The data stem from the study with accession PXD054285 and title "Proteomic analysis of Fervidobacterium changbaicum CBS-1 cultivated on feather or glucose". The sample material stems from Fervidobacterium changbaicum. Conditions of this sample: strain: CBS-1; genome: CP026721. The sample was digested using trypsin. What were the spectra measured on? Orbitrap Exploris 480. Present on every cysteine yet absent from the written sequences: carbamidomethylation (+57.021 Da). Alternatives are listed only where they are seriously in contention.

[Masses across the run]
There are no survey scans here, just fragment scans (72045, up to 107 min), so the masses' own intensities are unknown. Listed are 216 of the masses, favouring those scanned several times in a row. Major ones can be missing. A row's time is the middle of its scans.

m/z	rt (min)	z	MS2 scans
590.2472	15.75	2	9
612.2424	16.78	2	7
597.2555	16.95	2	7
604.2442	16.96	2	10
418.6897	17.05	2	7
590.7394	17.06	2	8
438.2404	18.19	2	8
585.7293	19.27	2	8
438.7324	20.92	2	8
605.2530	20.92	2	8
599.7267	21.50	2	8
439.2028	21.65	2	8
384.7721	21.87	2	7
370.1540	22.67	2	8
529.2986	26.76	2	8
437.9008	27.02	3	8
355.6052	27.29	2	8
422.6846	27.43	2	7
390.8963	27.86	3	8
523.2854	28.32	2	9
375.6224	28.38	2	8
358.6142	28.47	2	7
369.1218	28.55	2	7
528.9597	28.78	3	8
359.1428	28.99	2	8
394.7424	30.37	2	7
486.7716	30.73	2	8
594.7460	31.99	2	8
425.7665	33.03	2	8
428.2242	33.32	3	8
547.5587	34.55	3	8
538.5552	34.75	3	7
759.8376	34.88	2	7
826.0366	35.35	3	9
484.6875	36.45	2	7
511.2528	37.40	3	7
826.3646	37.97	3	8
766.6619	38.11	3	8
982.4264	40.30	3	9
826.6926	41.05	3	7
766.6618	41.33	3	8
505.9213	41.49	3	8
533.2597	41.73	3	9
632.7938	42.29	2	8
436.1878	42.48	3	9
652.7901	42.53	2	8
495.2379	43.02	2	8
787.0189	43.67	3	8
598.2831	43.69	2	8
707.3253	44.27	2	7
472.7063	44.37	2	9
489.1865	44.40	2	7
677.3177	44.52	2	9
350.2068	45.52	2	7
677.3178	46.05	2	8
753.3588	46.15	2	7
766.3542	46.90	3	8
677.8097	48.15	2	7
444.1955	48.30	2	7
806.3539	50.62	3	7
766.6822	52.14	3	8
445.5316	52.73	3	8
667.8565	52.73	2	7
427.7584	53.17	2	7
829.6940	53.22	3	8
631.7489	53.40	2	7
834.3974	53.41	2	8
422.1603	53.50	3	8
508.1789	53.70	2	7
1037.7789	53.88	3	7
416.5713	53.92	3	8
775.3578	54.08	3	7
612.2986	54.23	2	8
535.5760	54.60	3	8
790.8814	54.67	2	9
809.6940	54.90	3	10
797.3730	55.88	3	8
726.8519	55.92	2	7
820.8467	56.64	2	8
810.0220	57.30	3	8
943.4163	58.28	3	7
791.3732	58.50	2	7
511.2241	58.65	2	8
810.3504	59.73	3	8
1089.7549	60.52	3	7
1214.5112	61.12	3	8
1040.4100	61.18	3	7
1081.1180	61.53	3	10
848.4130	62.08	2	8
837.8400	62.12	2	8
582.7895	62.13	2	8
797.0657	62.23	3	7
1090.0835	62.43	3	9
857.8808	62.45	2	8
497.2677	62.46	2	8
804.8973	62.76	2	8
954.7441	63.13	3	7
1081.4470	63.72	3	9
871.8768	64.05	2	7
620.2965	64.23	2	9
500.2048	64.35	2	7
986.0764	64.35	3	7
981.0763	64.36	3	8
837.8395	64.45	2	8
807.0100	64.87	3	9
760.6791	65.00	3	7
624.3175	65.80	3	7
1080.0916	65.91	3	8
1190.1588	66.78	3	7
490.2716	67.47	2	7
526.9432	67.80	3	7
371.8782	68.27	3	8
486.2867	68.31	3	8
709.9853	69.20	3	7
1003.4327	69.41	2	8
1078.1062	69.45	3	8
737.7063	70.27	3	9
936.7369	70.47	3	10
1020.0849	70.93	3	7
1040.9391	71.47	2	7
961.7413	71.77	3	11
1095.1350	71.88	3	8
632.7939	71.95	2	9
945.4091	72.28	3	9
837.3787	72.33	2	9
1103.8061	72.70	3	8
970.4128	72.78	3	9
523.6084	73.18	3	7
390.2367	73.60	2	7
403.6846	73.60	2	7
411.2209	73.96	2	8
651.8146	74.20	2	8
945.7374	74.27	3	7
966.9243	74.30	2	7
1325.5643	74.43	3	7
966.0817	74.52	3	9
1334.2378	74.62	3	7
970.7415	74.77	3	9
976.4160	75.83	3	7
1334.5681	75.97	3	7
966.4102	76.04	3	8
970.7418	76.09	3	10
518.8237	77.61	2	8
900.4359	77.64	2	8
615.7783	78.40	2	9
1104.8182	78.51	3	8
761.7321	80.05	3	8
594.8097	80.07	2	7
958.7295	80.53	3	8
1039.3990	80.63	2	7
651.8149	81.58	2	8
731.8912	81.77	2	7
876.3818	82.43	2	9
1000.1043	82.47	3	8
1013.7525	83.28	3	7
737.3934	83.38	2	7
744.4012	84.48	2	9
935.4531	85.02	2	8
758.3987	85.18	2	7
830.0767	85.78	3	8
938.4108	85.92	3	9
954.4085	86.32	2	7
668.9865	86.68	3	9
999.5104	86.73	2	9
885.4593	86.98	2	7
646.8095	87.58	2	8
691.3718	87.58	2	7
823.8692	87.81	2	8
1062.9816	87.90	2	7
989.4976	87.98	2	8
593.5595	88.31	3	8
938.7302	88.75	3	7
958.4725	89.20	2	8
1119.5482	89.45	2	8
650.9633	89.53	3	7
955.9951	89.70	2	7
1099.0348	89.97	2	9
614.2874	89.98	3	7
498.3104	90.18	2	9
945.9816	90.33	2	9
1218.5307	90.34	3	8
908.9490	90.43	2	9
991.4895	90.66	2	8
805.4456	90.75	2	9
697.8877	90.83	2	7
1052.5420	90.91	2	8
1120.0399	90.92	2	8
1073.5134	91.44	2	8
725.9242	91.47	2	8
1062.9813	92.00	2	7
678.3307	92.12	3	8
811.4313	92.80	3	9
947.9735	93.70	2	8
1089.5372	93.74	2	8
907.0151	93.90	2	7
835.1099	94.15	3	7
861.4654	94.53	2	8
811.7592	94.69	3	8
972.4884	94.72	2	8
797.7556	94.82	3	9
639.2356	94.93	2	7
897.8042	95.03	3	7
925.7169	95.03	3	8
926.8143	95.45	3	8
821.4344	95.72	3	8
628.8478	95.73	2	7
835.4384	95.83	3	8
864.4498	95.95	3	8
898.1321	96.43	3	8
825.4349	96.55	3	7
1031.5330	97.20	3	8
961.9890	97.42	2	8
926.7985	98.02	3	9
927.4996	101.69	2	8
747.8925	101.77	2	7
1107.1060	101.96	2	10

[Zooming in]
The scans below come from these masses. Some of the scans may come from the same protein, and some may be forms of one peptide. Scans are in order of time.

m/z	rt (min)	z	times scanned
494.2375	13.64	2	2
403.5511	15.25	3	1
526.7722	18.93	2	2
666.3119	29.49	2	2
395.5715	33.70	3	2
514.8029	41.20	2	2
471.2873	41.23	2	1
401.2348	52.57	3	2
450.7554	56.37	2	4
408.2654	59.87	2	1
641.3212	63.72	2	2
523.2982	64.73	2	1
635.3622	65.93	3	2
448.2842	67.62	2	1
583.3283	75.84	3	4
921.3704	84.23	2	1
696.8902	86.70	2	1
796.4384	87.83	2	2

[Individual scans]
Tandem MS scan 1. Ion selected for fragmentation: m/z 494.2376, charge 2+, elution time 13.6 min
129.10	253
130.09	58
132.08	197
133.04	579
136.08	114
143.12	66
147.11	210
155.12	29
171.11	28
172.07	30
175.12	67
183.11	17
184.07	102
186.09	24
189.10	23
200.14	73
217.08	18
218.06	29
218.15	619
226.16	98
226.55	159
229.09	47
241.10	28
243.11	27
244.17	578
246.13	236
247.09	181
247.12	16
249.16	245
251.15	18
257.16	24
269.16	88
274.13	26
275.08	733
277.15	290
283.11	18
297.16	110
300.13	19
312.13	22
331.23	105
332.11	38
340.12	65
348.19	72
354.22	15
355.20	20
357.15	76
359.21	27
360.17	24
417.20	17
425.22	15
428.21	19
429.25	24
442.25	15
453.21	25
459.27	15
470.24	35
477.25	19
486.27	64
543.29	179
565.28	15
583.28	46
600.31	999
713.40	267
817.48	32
Ions assigned: y1 +K 147.11, y2 +P 244.17, y4 +GQ 429.25, y5 +G 486.27, y6 +G 543.29, y7 +G 600.31, y8 +I 713.40, b3 +GGC 275.08, y1-H2O 129.10, y1-NH3 130.09, y2-H2O 226.16, y3-NH3 355.20, y7-NH3 583.28, a3 247.09, int IG-CO 143.12, int IG 171.11, int GGG 172.07, int GQ 186.09, int GC 218.06, int GGGG 229.09, int GGQ 243.11, int GGGQ 300.13, imm. C(cam) 133.04
Potential peptides: {"GGCIGGGGQPK": "99%"}

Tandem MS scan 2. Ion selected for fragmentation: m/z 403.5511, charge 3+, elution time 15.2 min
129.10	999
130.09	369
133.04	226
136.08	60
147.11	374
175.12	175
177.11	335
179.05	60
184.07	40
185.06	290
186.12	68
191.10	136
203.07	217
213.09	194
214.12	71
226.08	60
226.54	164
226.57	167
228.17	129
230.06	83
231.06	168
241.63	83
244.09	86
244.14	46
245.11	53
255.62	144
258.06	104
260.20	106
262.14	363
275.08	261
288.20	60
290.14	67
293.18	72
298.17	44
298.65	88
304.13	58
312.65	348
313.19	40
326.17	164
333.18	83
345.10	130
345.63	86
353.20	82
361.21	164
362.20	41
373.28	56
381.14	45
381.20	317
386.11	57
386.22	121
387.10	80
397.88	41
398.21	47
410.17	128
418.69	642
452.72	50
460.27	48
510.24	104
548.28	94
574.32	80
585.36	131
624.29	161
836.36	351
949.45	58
Ions assigned: y1 +K 147.11, y2 +I 260.20, y3 +I 373.28, y5 +PD 585.36, y5²⁺ 293.18, b2 +RS 244.14, b3 +H 381.20, b3²⁺ 191.10, b4 +E 510.24, b4²⁺ 255.62, b5 +N 624.29, b5²⁺ 312.65, b7 +PD 836.36, b7²⁺ 418.69, b8 +I 949.45, y1-H2O 129.10, y1-NH3 130.09, b5-NH3²⁺ 304.13, b7-NH3²⁺ 410.17, a3 353.20, prec-NH3³⁺ 397.88, int PDI 326.17, prec-NH3³⁺ iso1 398.21
Potential peptides: {"RSHENPDIIK": "99%"}

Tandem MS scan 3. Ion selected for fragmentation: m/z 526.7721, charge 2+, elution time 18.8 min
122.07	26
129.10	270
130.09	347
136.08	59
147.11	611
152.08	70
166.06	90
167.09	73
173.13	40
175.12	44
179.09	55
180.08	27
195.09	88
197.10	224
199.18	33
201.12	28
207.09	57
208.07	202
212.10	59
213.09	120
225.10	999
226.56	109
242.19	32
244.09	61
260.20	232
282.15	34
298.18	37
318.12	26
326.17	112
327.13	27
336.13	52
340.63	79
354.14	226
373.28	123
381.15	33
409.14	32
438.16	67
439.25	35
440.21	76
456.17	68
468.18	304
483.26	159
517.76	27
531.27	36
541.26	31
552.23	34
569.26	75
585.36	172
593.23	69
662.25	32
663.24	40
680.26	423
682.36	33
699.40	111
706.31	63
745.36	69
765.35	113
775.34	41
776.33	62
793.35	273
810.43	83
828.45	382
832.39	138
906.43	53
Against scan 2, the neutral mass is about 156.10 Da lighter. Recurring here: that scan's y1, y2, y3 and y5. Shifted by that mass, divided by the ion's charge: scan 2's b3 to 225.10 (b2 here), b4 to 354.14 (b3 here), b5 to 468.18 (b4 here), b7 to 680.26 (b6 here), b7²⁺ to 340.63 (b6²⁺ here).
Ions assigned: y1 +K 147.11, y2 +I 260.20, y3 +I 373.28, y5 +PD 585.36, y6 +N 699.40, y7 +E 828.45, y8²⁺ +H 483.26, b2 +SH 225.10, b3 +E 354.14, b4 +N 468.18, b6 +PD 680.26, b6²⁺ 340.63, b7 +I 793.35, b8 +I 906.43, y1-H2O 129.10, y1-NH3 130.09, y2-H2O 242.19, y7-H2O 810.43, b2-H2O 207.09, b3-H2O 336.13, b6-H2O 662.25, b6-NH3 663.24, b7-NH3 776.33, a2 197.10, a7 765.35, prec-H2O²⁺ 517.76, int NP 212.10, int PD 213.09, int EN 244.09, int PDI 326.17, int NPD 327.13, int HEN 381.15, int PDII 439.25, int ENPD 456.17
Potential peptides: {"SHENPDIIK": "99%"}

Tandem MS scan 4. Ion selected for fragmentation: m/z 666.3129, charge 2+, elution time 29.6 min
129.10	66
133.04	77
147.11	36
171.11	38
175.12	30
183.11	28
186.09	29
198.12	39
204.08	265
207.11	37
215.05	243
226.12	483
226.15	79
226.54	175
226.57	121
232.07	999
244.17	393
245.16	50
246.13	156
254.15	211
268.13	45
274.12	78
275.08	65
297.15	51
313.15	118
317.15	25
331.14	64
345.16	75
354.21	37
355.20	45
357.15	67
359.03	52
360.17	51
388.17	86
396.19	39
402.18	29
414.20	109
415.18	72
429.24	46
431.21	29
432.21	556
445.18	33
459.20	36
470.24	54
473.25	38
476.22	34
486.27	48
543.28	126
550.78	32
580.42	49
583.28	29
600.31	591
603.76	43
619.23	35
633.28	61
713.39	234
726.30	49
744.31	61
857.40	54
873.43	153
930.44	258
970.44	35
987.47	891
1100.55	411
Relative to scan 1, the neutral mass is about 344.15 Da heavier. Recurring here: that scan's y1, y2, y4, y5, y6, y7 and y8. Shifted by that mass: that scan's b3 to 619.23 (b6 here).
Ions assigned: y1 +K 147.11, y2 +P 244.17, y4 +GQ 429.24, y5 +G 486.27, y6 +G 543.28, y7 +G 600.31, y8 +I 713.39, y9 +C 873.43, y10 +G 930.44, y11 +G 987.47, y12 +L 1100.55, y12²⁺ 550.78, b2 +AC 232.07, b3 +L 345.16, b4 +G 402.18, b5 +G 459.20, b6 +C 619.23, y1-H2O 129.10, y2-H2O 226.15, y3-H2O 354.21, y3-NH3 355.20, y7-NH3 583.28, y11-NH3 970.44, a2 204.08, int LG 171.11, int GQ 186.09, int QP-CO 198.12, int QP 226.12, int CL-CO 246.13, int CL 274.12, int GGC 275.08, int CLG 331.14, int CLGG 388.17, imm. C(cam) 133.04
Potential peptides: {"ACLGGCIGGGGQPK": "99%"}

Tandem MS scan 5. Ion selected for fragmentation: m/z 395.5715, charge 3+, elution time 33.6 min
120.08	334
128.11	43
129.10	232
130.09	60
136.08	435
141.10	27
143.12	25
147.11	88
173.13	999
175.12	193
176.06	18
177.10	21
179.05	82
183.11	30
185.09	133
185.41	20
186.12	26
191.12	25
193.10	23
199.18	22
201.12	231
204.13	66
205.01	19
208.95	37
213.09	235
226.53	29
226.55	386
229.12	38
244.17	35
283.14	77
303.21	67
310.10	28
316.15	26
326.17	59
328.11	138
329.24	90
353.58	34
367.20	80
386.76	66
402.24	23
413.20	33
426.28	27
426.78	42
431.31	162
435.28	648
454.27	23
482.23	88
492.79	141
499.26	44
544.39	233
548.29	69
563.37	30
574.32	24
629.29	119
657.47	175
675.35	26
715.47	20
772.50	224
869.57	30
Ions assigned: y1 +R 175.12, y2 +K 303.21, y3 +K 431.31, y4 +L 544.39, y5 +I 657.47, y5²⁺ 329.24, y6 +D 772.50, y6²⁺ 386.76, y7²⁺ +P 435.28, y8²⁺ +D 492.79, b2 +SL 201.12, b3 +D 316.15, b4 +P 413.20, y7-H2O²⁺ 426.28, b2-H2O 183.11, a2 173.13, int DP-CO 185.09, int DP 213.09, int LD 229.12, int LDP 326.17, int DPD 328.11
Potential peptides: {"SLDPDILKKR": "99%"}

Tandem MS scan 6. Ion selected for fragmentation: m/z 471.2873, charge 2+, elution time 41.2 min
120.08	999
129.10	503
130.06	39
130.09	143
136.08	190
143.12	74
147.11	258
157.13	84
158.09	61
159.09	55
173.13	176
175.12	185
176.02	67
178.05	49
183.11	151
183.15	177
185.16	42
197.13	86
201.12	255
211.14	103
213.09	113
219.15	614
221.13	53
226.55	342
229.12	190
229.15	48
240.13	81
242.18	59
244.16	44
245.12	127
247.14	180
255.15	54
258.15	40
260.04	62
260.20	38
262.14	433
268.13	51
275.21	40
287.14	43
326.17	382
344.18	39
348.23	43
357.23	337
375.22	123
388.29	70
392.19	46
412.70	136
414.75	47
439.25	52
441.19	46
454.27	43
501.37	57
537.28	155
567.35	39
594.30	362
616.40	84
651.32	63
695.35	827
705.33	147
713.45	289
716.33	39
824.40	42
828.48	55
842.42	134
Ions assigned: y1 +K 147.11, y2 +K 275.21, y3 +L 388.29, y4 +I 501.37, y5 +D 616.40, y6 +P 713.45, y6²⁺ 357.23, y7 +D 828.48, y7²⁺ 414.75, b2 +LD 229.12, b3 +P 326.17, y1-H2O 129.10, y1-NH3 130.09, y6-H2O²⁺ 348.23, a2 201.12, int PDIL 439.25, int PDILK 567.35
Potential peptides: {"LDPDILKK": "99%"}

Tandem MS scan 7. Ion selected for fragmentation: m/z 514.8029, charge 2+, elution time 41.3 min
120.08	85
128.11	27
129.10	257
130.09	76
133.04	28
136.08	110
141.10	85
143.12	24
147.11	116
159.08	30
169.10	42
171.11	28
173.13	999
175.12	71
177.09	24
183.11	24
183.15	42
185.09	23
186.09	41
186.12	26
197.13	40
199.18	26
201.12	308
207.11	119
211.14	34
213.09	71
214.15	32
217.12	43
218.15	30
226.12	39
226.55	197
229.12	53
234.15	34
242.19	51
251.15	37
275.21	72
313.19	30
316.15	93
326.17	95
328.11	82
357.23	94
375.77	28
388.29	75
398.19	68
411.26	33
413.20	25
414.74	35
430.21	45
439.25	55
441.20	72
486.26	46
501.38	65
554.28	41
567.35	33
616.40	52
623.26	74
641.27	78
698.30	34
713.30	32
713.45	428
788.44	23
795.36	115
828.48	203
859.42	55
Against scan 6, the neutral mass is about 87.03 Da heavier. Shared peaks include scan 6's y2, y3, y4, y5, y6, y6²⁺, y7 and y7²⁺. Moved by the same mass: that scan's b2 to 316.15 (b3 here), b3 to 413.20 (b4 here).
Ions assigned: y1 +K 147.11, y2 +K 275.21, y3 +L 388.29, y4 +I 501.38, y5 +D 616.40, y6 +P 713.45, y6²⁺ 357.23, y7 +D 828.48, y7²⁺ 414.74, b2 +SL 201.12, b3 +D 316.15, b4 +P 413.20, y1-H2O 129.10, y1-NH3 130.09, b2-H2O 183.11, a2 173.13, int DP-CO 185.09, int DP 213.09, int LD 229.12, int LK 242.19, int LDP 326.17, int DPD 328.11, int PDIL 439.25, int LDPD 441.20, int PDILK 567.35
Potential peptides: {"SLDPDILKK": "99%"}

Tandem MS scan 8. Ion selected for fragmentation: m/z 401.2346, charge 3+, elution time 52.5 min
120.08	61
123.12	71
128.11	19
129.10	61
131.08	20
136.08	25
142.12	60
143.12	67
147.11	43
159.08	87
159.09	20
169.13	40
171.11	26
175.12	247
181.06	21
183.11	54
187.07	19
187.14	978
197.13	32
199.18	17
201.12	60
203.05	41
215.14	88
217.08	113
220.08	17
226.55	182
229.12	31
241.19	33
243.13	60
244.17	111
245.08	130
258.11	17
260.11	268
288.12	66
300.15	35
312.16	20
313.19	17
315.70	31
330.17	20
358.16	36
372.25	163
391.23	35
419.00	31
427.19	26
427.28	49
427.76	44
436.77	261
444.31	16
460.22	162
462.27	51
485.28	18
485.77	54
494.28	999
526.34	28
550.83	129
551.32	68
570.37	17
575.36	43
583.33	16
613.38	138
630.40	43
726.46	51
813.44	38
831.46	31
Ions assigned: y1 +R 175.12, y3 +LR 444.31, y5 +SV 630.40, y5²⁺ 315.70, y6²⁺ +L 372.25, y7²⁺ +E 436.77, y8²⁺ +D 494.28, y9²⁺ +I 550.83, b2 +TI 215.14, b3 +D 330.17, y3-NH3 427.28, y4-NH3 526.34, y5-NH3 613.38, y6-NH3 726.46, y7-H2O²⁺ 427.76, y8-H2O²⁺ 485.28, y8-NH3²⁺ 485.77, b2-H2O 197.13, b3-H2O 312.16, a2 187.14, int LS-H2O 183.11, int LS 201.12, int DE-CO 217.08, int ID 229.12, int EL 243.13, int DE 245.08, int IDE 358.16
Potential peptides: {"TIDELSVLRR": "99%"}

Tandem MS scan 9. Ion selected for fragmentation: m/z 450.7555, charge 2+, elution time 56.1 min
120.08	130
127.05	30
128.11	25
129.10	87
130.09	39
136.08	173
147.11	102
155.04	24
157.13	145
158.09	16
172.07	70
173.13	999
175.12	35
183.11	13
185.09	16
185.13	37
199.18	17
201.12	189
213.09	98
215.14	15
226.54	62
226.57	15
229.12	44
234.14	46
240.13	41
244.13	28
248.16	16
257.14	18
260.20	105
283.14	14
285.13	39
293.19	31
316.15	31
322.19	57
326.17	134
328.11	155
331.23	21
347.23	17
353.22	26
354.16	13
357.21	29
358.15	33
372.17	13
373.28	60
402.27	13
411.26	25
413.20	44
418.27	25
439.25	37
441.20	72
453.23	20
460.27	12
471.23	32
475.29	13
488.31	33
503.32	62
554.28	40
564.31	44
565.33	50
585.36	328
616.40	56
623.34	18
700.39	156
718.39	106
Relative to scan 7, this peptide measures about 128.09 Da lighter. The peaks in common include that scan's b2, b3, b4 and y1. Moved by the same mass, divided by the ion's charge: that scan's y3 to 260.20 (y2 here), y4 to 373.28 (y3 here), y5 to 488.31 (y4 here), y6 to 585.36 (y5 here), y6²⁺ to 293.19 (y5²⁺ here).
Ions assigned: y1 +K 147.11, y2 +L 260.20, y3 +I 373.28, y4 +D 488.31, y5 +P 585.36, y5²⁺ 293.19, y6 +D 700.39, b2 +SL 201.12, b3 +D 316.15, b4 +P 413.20, y1-H2O 129.10, y1-NH3 130.09, b2-H2O 183.11, a2 173.13, int DP-CO 185.09, int DP 213.09, int LD 229.12, int LDP 326.17, int DPD 328.11, int PDIL 439.25, int LDPD 441.20
Potential peptides: {"SLDPDILK": "99%"}

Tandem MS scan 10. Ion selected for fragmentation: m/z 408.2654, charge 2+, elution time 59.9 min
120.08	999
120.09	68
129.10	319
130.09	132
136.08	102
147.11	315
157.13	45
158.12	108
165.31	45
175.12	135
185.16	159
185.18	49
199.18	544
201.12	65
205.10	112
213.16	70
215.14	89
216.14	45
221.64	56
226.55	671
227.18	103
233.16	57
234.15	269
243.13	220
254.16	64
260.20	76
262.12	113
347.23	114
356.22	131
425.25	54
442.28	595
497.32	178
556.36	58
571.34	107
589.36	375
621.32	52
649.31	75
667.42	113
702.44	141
Ions assigned: y1 +K 147.11, y2 +S 234.15, y3 +L 347.23, y5 +EL 589.36, y6 +I 702.44, b2 +LI 227.18, b3 +E 356.22, y1-H2O 129.10, y1-NH3 130.09, y2-H2O 216.14, a2 199.18
Potential peptides: {"LIELLSK": "98%"}

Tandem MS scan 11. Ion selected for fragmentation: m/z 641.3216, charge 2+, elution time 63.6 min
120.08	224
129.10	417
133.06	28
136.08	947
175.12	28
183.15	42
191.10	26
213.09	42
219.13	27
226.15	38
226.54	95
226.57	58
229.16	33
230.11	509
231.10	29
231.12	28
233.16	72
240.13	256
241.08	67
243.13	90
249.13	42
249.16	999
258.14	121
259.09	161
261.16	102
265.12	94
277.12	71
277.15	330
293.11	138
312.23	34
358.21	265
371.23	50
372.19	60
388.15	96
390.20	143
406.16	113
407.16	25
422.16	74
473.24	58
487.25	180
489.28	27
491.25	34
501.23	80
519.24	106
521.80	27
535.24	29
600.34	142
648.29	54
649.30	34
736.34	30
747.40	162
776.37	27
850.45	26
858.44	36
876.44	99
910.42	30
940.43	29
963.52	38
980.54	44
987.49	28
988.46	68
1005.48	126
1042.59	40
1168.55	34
Ions assigned: y1 +N 133.06, y2 +P 230.11, y3 +K 358.21, y4 +E 487.25, y5 +L 600.34, y6 +F 747.40, y7 +E 876.44, y8 +E 1005.48, y9 +Y 1168.55, b2 +LY 277.15, b4 +EE 535.24, y2-NH3 213.09, y7-H2O 858.44, y8-NH3 988.46, a2 249.16, int KP 226.15, int EE-CO 231.10, int FL-CO 233.16, int EK-H2O 240.13, int EE-H2O 241.08, int LE 243.13, int EK 258.14, int EE 259.09, int FL 261.16, int YE-CO 265.12, int EF 277.12, int YE 293.11, int LEK 371.23, int EFL-H2O 372.19, int EEF-H2O 388.15, int EFL 390.20, int EEF 406.16, int YEE 422.16, int EEFL 519.24, imm. F 120.08, imm. Y 136.08, y2 iso1 231.12
Potential peptides: {"LYEEFLEKPN": "99%"}

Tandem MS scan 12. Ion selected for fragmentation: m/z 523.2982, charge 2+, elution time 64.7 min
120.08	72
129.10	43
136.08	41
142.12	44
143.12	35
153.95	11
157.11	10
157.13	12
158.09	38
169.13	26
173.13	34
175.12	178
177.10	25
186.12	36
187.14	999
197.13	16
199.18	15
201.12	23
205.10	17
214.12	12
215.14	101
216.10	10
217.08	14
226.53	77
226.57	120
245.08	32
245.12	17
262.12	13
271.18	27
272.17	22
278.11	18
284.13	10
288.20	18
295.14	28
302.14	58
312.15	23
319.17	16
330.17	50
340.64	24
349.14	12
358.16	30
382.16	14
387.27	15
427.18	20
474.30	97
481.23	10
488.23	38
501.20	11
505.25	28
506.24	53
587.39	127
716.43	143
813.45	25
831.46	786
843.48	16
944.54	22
Compared with scan 8, this peptide measures about 156.10 Da lighter. Recurring here: that scan's b2, b3 and y1. Moved by the same mass: that scan's y3 to 288.20 (y2 here), y5 to 474.30 (y4 here).
Ions assigned: y1 +R 175.12, y2 +L 288.20, y3 +V 387.27, y4 +S 474.30, y5 +L 587.39, y6 +E 716.43, y7 +D 831.46, y8 +I 944.54, b2 +TI 215.14, b3 +D 330.17, y1-H2O 157.11, y1-NH3 158.09, y2-NH3 271.18, y7-H2O 813.45, b2-H2O 197.13, b3-H2O 312.15, a2 187.14, int LS-CO 173.13, int LS 201.12, int DE-CO 217.08, int DE 245.08, int IDE 358.16
Potential peptides: {"TIDELSVLR": "99%"}

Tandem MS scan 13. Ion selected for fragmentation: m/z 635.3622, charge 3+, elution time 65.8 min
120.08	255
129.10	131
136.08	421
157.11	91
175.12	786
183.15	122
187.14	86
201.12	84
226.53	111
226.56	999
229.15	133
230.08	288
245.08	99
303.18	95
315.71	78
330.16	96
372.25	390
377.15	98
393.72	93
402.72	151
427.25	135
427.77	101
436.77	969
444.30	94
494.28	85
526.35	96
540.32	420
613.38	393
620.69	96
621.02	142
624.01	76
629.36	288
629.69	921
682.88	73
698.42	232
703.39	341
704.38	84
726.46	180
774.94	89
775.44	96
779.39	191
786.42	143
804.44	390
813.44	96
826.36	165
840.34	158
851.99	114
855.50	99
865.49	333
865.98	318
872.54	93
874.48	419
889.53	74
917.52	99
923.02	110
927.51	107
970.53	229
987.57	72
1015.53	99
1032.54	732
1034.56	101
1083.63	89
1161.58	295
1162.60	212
Compared with scan 8, the neutral mass is about 702.38 Da heavier. Shared peaks include that scan's y1, y3, y5²⁺, y6²⁺, y7²⁺ and y8²⁺. Moved by the same mass: that scan's b2 to 917.52 (b8 here), b3 to 1032.54 (b9 here).
Ions assigned: y1 +R 175.12, y3 +LR 444.30, y5²⁺ +SV 315.71, y6²⁺ +L 372.25, y7 +E 872.54, y7²⁺ 436.77, y8 +D 987.57, y8²⁺ 494.28, y11²⁺ +YTI 682.88, y13²⁺ +AI 774.94, y15²⁺ +AQ 874.48, b4 427.25, b5 +I 540.32, b6 +Y 703.39, b7 +T 804.44, b7²⁺ 402.72, b8 +I 917.52, b9 +D 1032.54, b10 +E 1161.58, b15²⁺ 865.49, y1-H2O 157.11, y4-NH3 526.35, y5-NH3 613.38, y6-NH3 726.46, y7-NH3 855.50, y7-H2O²⁺ 427.77, y8-NH3 970.53, y9-NH3 1083.63, y15-NH3²⁺ 865.98, b7-H2O 786.42, b7-H2O²⁺ 393.72, b9-NH3 1015.53, a8 889.53, prec-H2O³⁺ 629.36, prec-NH3³⁺ 629.69, int LS 201.12, int DE 245.08, int TID 330.16, imm. Y 136.08, y13²⁺ iso1 775.44
Potential peptides: {"RAQAIYTIDELSVLRR": "99%"}

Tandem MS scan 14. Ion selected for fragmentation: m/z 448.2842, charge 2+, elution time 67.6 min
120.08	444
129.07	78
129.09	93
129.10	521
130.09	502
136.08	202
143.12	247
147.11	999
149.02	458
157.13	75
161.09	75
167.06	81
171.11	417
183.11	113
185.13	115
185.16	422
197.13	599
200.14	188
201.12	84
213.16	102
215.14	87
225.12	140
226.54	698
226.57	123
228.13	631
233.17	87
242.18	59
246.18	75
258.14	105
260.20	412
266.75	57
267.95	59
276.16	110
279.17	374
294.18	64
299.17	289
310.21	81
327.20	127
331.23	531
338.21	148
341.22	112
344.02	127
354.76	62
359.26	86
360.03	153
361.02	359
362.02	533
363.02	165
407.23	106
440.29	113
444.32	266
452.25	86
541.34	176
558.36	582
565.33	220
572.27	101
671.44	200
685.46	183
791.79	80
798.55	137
Ions assigned: y1 +K 147.11, y2 +L 260.20, y3 +A 331.23, y5 +IN 558.36, y6 +I 671.44, b2 +[-17.0265]-QI 225.12, b3 +I 338.21, b5 +IN 565.33, y1-H2O 129.10, y1-NH3 130.09, y2-H2O 242.18, y5-NH3 541.34, a2 197.13, a3 310.21, int INA 299.17, int IIN 341.22
Potential peptides: {"[-17.0265]-QIIINALK": "80%", "[-17.0265]-QIINIALK": "15%"}
These differ by one swap of neighbours.

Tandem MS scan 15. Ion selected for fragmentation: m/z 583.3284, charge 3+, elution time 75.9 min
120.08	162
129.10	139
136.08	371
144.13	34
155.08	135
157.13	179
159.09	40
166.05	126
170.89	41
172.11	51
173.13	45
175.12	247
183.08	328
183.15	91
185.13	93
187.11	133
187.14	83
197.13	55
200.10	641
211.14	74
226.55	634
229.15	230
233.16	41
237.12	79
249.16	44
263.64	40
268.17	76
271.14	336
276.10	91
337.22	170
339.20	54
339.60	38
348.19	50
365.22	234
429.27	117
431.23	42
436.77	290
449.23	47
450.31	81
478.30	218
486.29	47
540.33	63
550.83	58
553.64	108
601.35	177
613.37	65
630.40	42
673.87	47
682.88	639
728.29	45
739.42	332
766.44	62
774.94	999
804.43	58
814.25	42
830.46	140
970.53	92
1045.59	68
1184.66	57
Relative to scan 13, the neutral mass is about 156.10 Da lighter. Shared peaks include scan 13's y1, y7²⁺, y11²⁺ and y13²⁺. Moved by the same mass: that scan's b4 to 271.14 (b3 here).
Ions assigned: y1 +R 175.12, y5 630.40, y7²⁺ +EL 436.77, y9²⁺ +ID 550.83, y10²⁺ +T 601.35, y11²⁺ +Y 682.88, y12²⁺ +I 739.42, y13²⁺ +A 774.94, b2 +AQ 200.10, b3 +A 271.14, y5-NH3 613.37, y8-NH3 970.53, y10-NH3 1184.66, y11-H2O²⁺ 673.87, y14-NH3²⁺ 830.46, b2-NH3 183.08, a2 172.11, int AI-CO 157.13, int AI 185.13, int SV 187.11, int AIY 348.19, imm. Y 136.08
Potential peptides: {"AQAIYTIDELSVLRR": "99%"}

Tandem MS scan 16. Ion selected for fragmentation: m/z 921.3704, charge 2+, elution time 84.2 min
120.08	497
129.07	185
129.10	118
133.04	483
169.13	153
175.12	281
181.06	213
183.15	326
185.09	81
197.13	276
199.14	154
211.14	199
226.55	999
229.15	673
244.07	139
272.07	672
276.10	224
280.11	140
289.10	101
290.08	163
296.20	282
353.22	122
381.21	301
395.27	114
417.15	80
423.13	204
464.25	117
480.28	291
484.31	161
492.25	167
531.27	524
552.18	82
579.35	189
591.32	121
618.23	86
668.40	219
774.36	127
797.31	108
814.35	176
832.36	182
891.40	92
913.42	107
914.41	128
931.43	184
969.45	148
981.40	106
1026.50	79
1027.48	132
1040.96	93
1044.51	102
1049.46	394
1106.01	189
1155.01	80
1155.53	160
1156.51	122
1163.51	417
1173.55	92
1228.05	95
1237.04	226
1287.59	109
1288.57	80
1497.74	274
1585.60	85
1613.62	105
Ions assigned: no ion series assigned
Potential peptides: no confident match

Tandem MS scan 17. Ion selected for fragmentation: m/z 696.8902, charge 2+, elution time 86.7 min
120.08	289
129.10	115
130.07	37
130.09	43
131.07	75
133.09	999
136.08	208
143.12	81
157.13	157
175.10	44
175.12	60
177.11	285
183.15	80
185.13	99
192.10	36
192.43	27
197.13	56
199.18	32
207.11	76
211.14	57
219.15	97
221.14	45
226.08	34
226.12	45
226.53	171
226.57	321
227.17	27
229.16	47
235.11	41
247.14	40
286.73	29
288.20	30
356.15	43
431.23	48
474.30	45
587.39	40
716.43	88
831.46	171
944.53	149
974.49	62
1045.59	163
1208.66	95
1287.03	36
Relative to scan 12, this peptide measures about 347.18 Da heavier. The peaks in common include scan 12's y1, y2, y4, y5, y6, y7 and y8.
Ions assigned: y1 +R 175.12, y2 +L 288.20, y4 +SV 474.30, y5 +L 587.39, y6 +E 716.43, y7 +D 831.46, y8 +I 944.53, y9 +T 1045.59, y10 +Y 1208.66, b2 +AI 185.13, b4-H2O 431.23, a2 157.13, imm. Y 136.08
Potential peptides: {"AIYTIDELSVLR": "99%"}

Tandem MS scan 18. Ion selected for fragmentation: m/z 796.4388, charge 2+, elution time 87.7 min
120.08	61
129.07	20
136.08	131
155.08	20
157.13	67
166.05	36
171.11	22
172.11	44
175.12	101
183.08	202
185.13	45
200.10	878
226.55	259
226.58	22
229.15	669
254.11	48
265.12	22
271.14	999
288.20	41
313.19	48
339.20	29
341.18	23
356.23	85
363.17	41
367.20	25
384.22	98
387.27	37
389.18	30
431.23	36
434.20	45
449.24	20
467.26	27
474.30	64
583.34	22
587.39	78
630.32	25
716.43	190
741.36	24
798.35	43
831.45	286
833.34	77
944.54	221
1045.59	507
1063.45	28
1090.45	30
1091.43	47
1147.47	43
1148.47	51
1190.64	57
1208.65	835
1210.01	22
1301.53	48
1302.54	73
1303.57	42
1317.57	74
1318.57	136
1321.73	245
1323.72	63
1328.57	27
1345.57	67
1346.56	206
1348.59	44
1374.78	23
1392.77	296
Compared with scan 15, this peptide measures about 156.10 Da lighter. Shared peaks include scan 15's b2, b3 and y1. Moved by the same mass: that scan's y5 to 474.30 (y4 here).
Ions assigned: y1 +R 175.12, y2 +L 288.20, y3 +V 387.27, y4 +S 474.30, y5 +L 587.39, y6 +E 716.43, y7 +D 831.45, y8 +I 944.54, y9 +T 1045.59, y10 +Y 1208.65, y11 +I 1321.73, y12 +A 1392.77, b2 +AQ 200.10, b3 +A 271.14, b4 +I 384.22, y10-H2O 1190.64, b2-NH3 183.08, b3-NH3 254.11, b4-NH3 367.20, b6-H2O 630.32, a2 172.11, a4 356.23, int AI-CO 157.13, int AI 185.13, int YT 265.12, int QAI 313.19, int AIYT 449.24, imm. Y 136.08
Potential peptides: {"AQAIYTIDELSVLR": "99%"}

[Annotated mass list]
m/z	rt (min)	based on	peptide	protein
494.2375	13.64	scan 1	GGCIGGGGQPK	4Fe-4S dicluster domain-containing protein (A0ABX5QU33)
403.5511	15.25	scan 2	RSHENPDIIK	4Fe-4S dicluster domain-containing protein (A0ABX5QU33)
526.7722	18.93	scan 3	SHENPDIIK	4Fe-4S dicluster domain-containing protein (A0ABX5QU33)
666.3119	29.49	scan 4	ACLGGCIGGGGQPK	4Fe-4S dicluster domain-containing protein (A0ABX5QU33)
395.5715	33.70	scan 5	SLDPDILKKR	4Fe-4S dicluster domain-containing protein (A0ABX5QU33)
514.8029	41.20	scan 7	SLDPDILKK	4Fe-4S dicluster domain-containing protein (A0ABX5QU33)
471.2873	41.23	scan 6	LDPDILKK	4Fe-4S dicluster domain-containing protein (A0ABX5QU33)
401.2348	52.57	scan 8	TIDELSVLRR	4Fe-4S dicluster domain-containing protein (A0ABX5QU33)
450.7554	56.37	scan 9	SLDPDILK	4Fe-4S dicluster domain-containing protein (A0ABX5QU33)
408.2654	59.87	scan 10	LIELLSK	-
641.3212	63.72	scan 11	LYEEFLEKPN	4Fe-4S dicluster domain-containing protein (A0ABX5QU33)
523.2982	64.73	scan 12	TIDELSVLR	4Fe-4S dicluster domain-containing protein (A0ABX5QU33)
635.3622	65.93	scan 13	RAQAIYTIDELSVLRR	4Fe-4S dicluster domain-containing protein (A0ABX5QU33)
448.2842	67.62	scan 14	[-17.0265]-QIIINALK (uncertain)	-
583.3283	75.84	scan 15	AQAIYTIDELSVLRR	4Fe-4S dicluster domain-containing protein (A0ABX5QU33)
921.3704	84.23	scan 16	no label	-
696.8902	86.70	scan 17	AIYTIDELSVLR	4Fe-4S dicluster domain-containing protein (A0ABX5QU33)
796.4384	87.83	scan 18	AQAIYTIDELSVLR	4Fe-4S dicluster domain-containing protein (A0ABX5QU33)

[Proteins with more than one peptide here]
- Scans 1, 2, 3, 4, 5, 6, 7, 8, 9, 11, 12, 13, 15, 17 and 18: 15 peptides of 4Fe-4S dicluster domain-containing protein (CBS1_09600, A0ABX5QU33). These scans cover residues 499-556 of its 588 residues.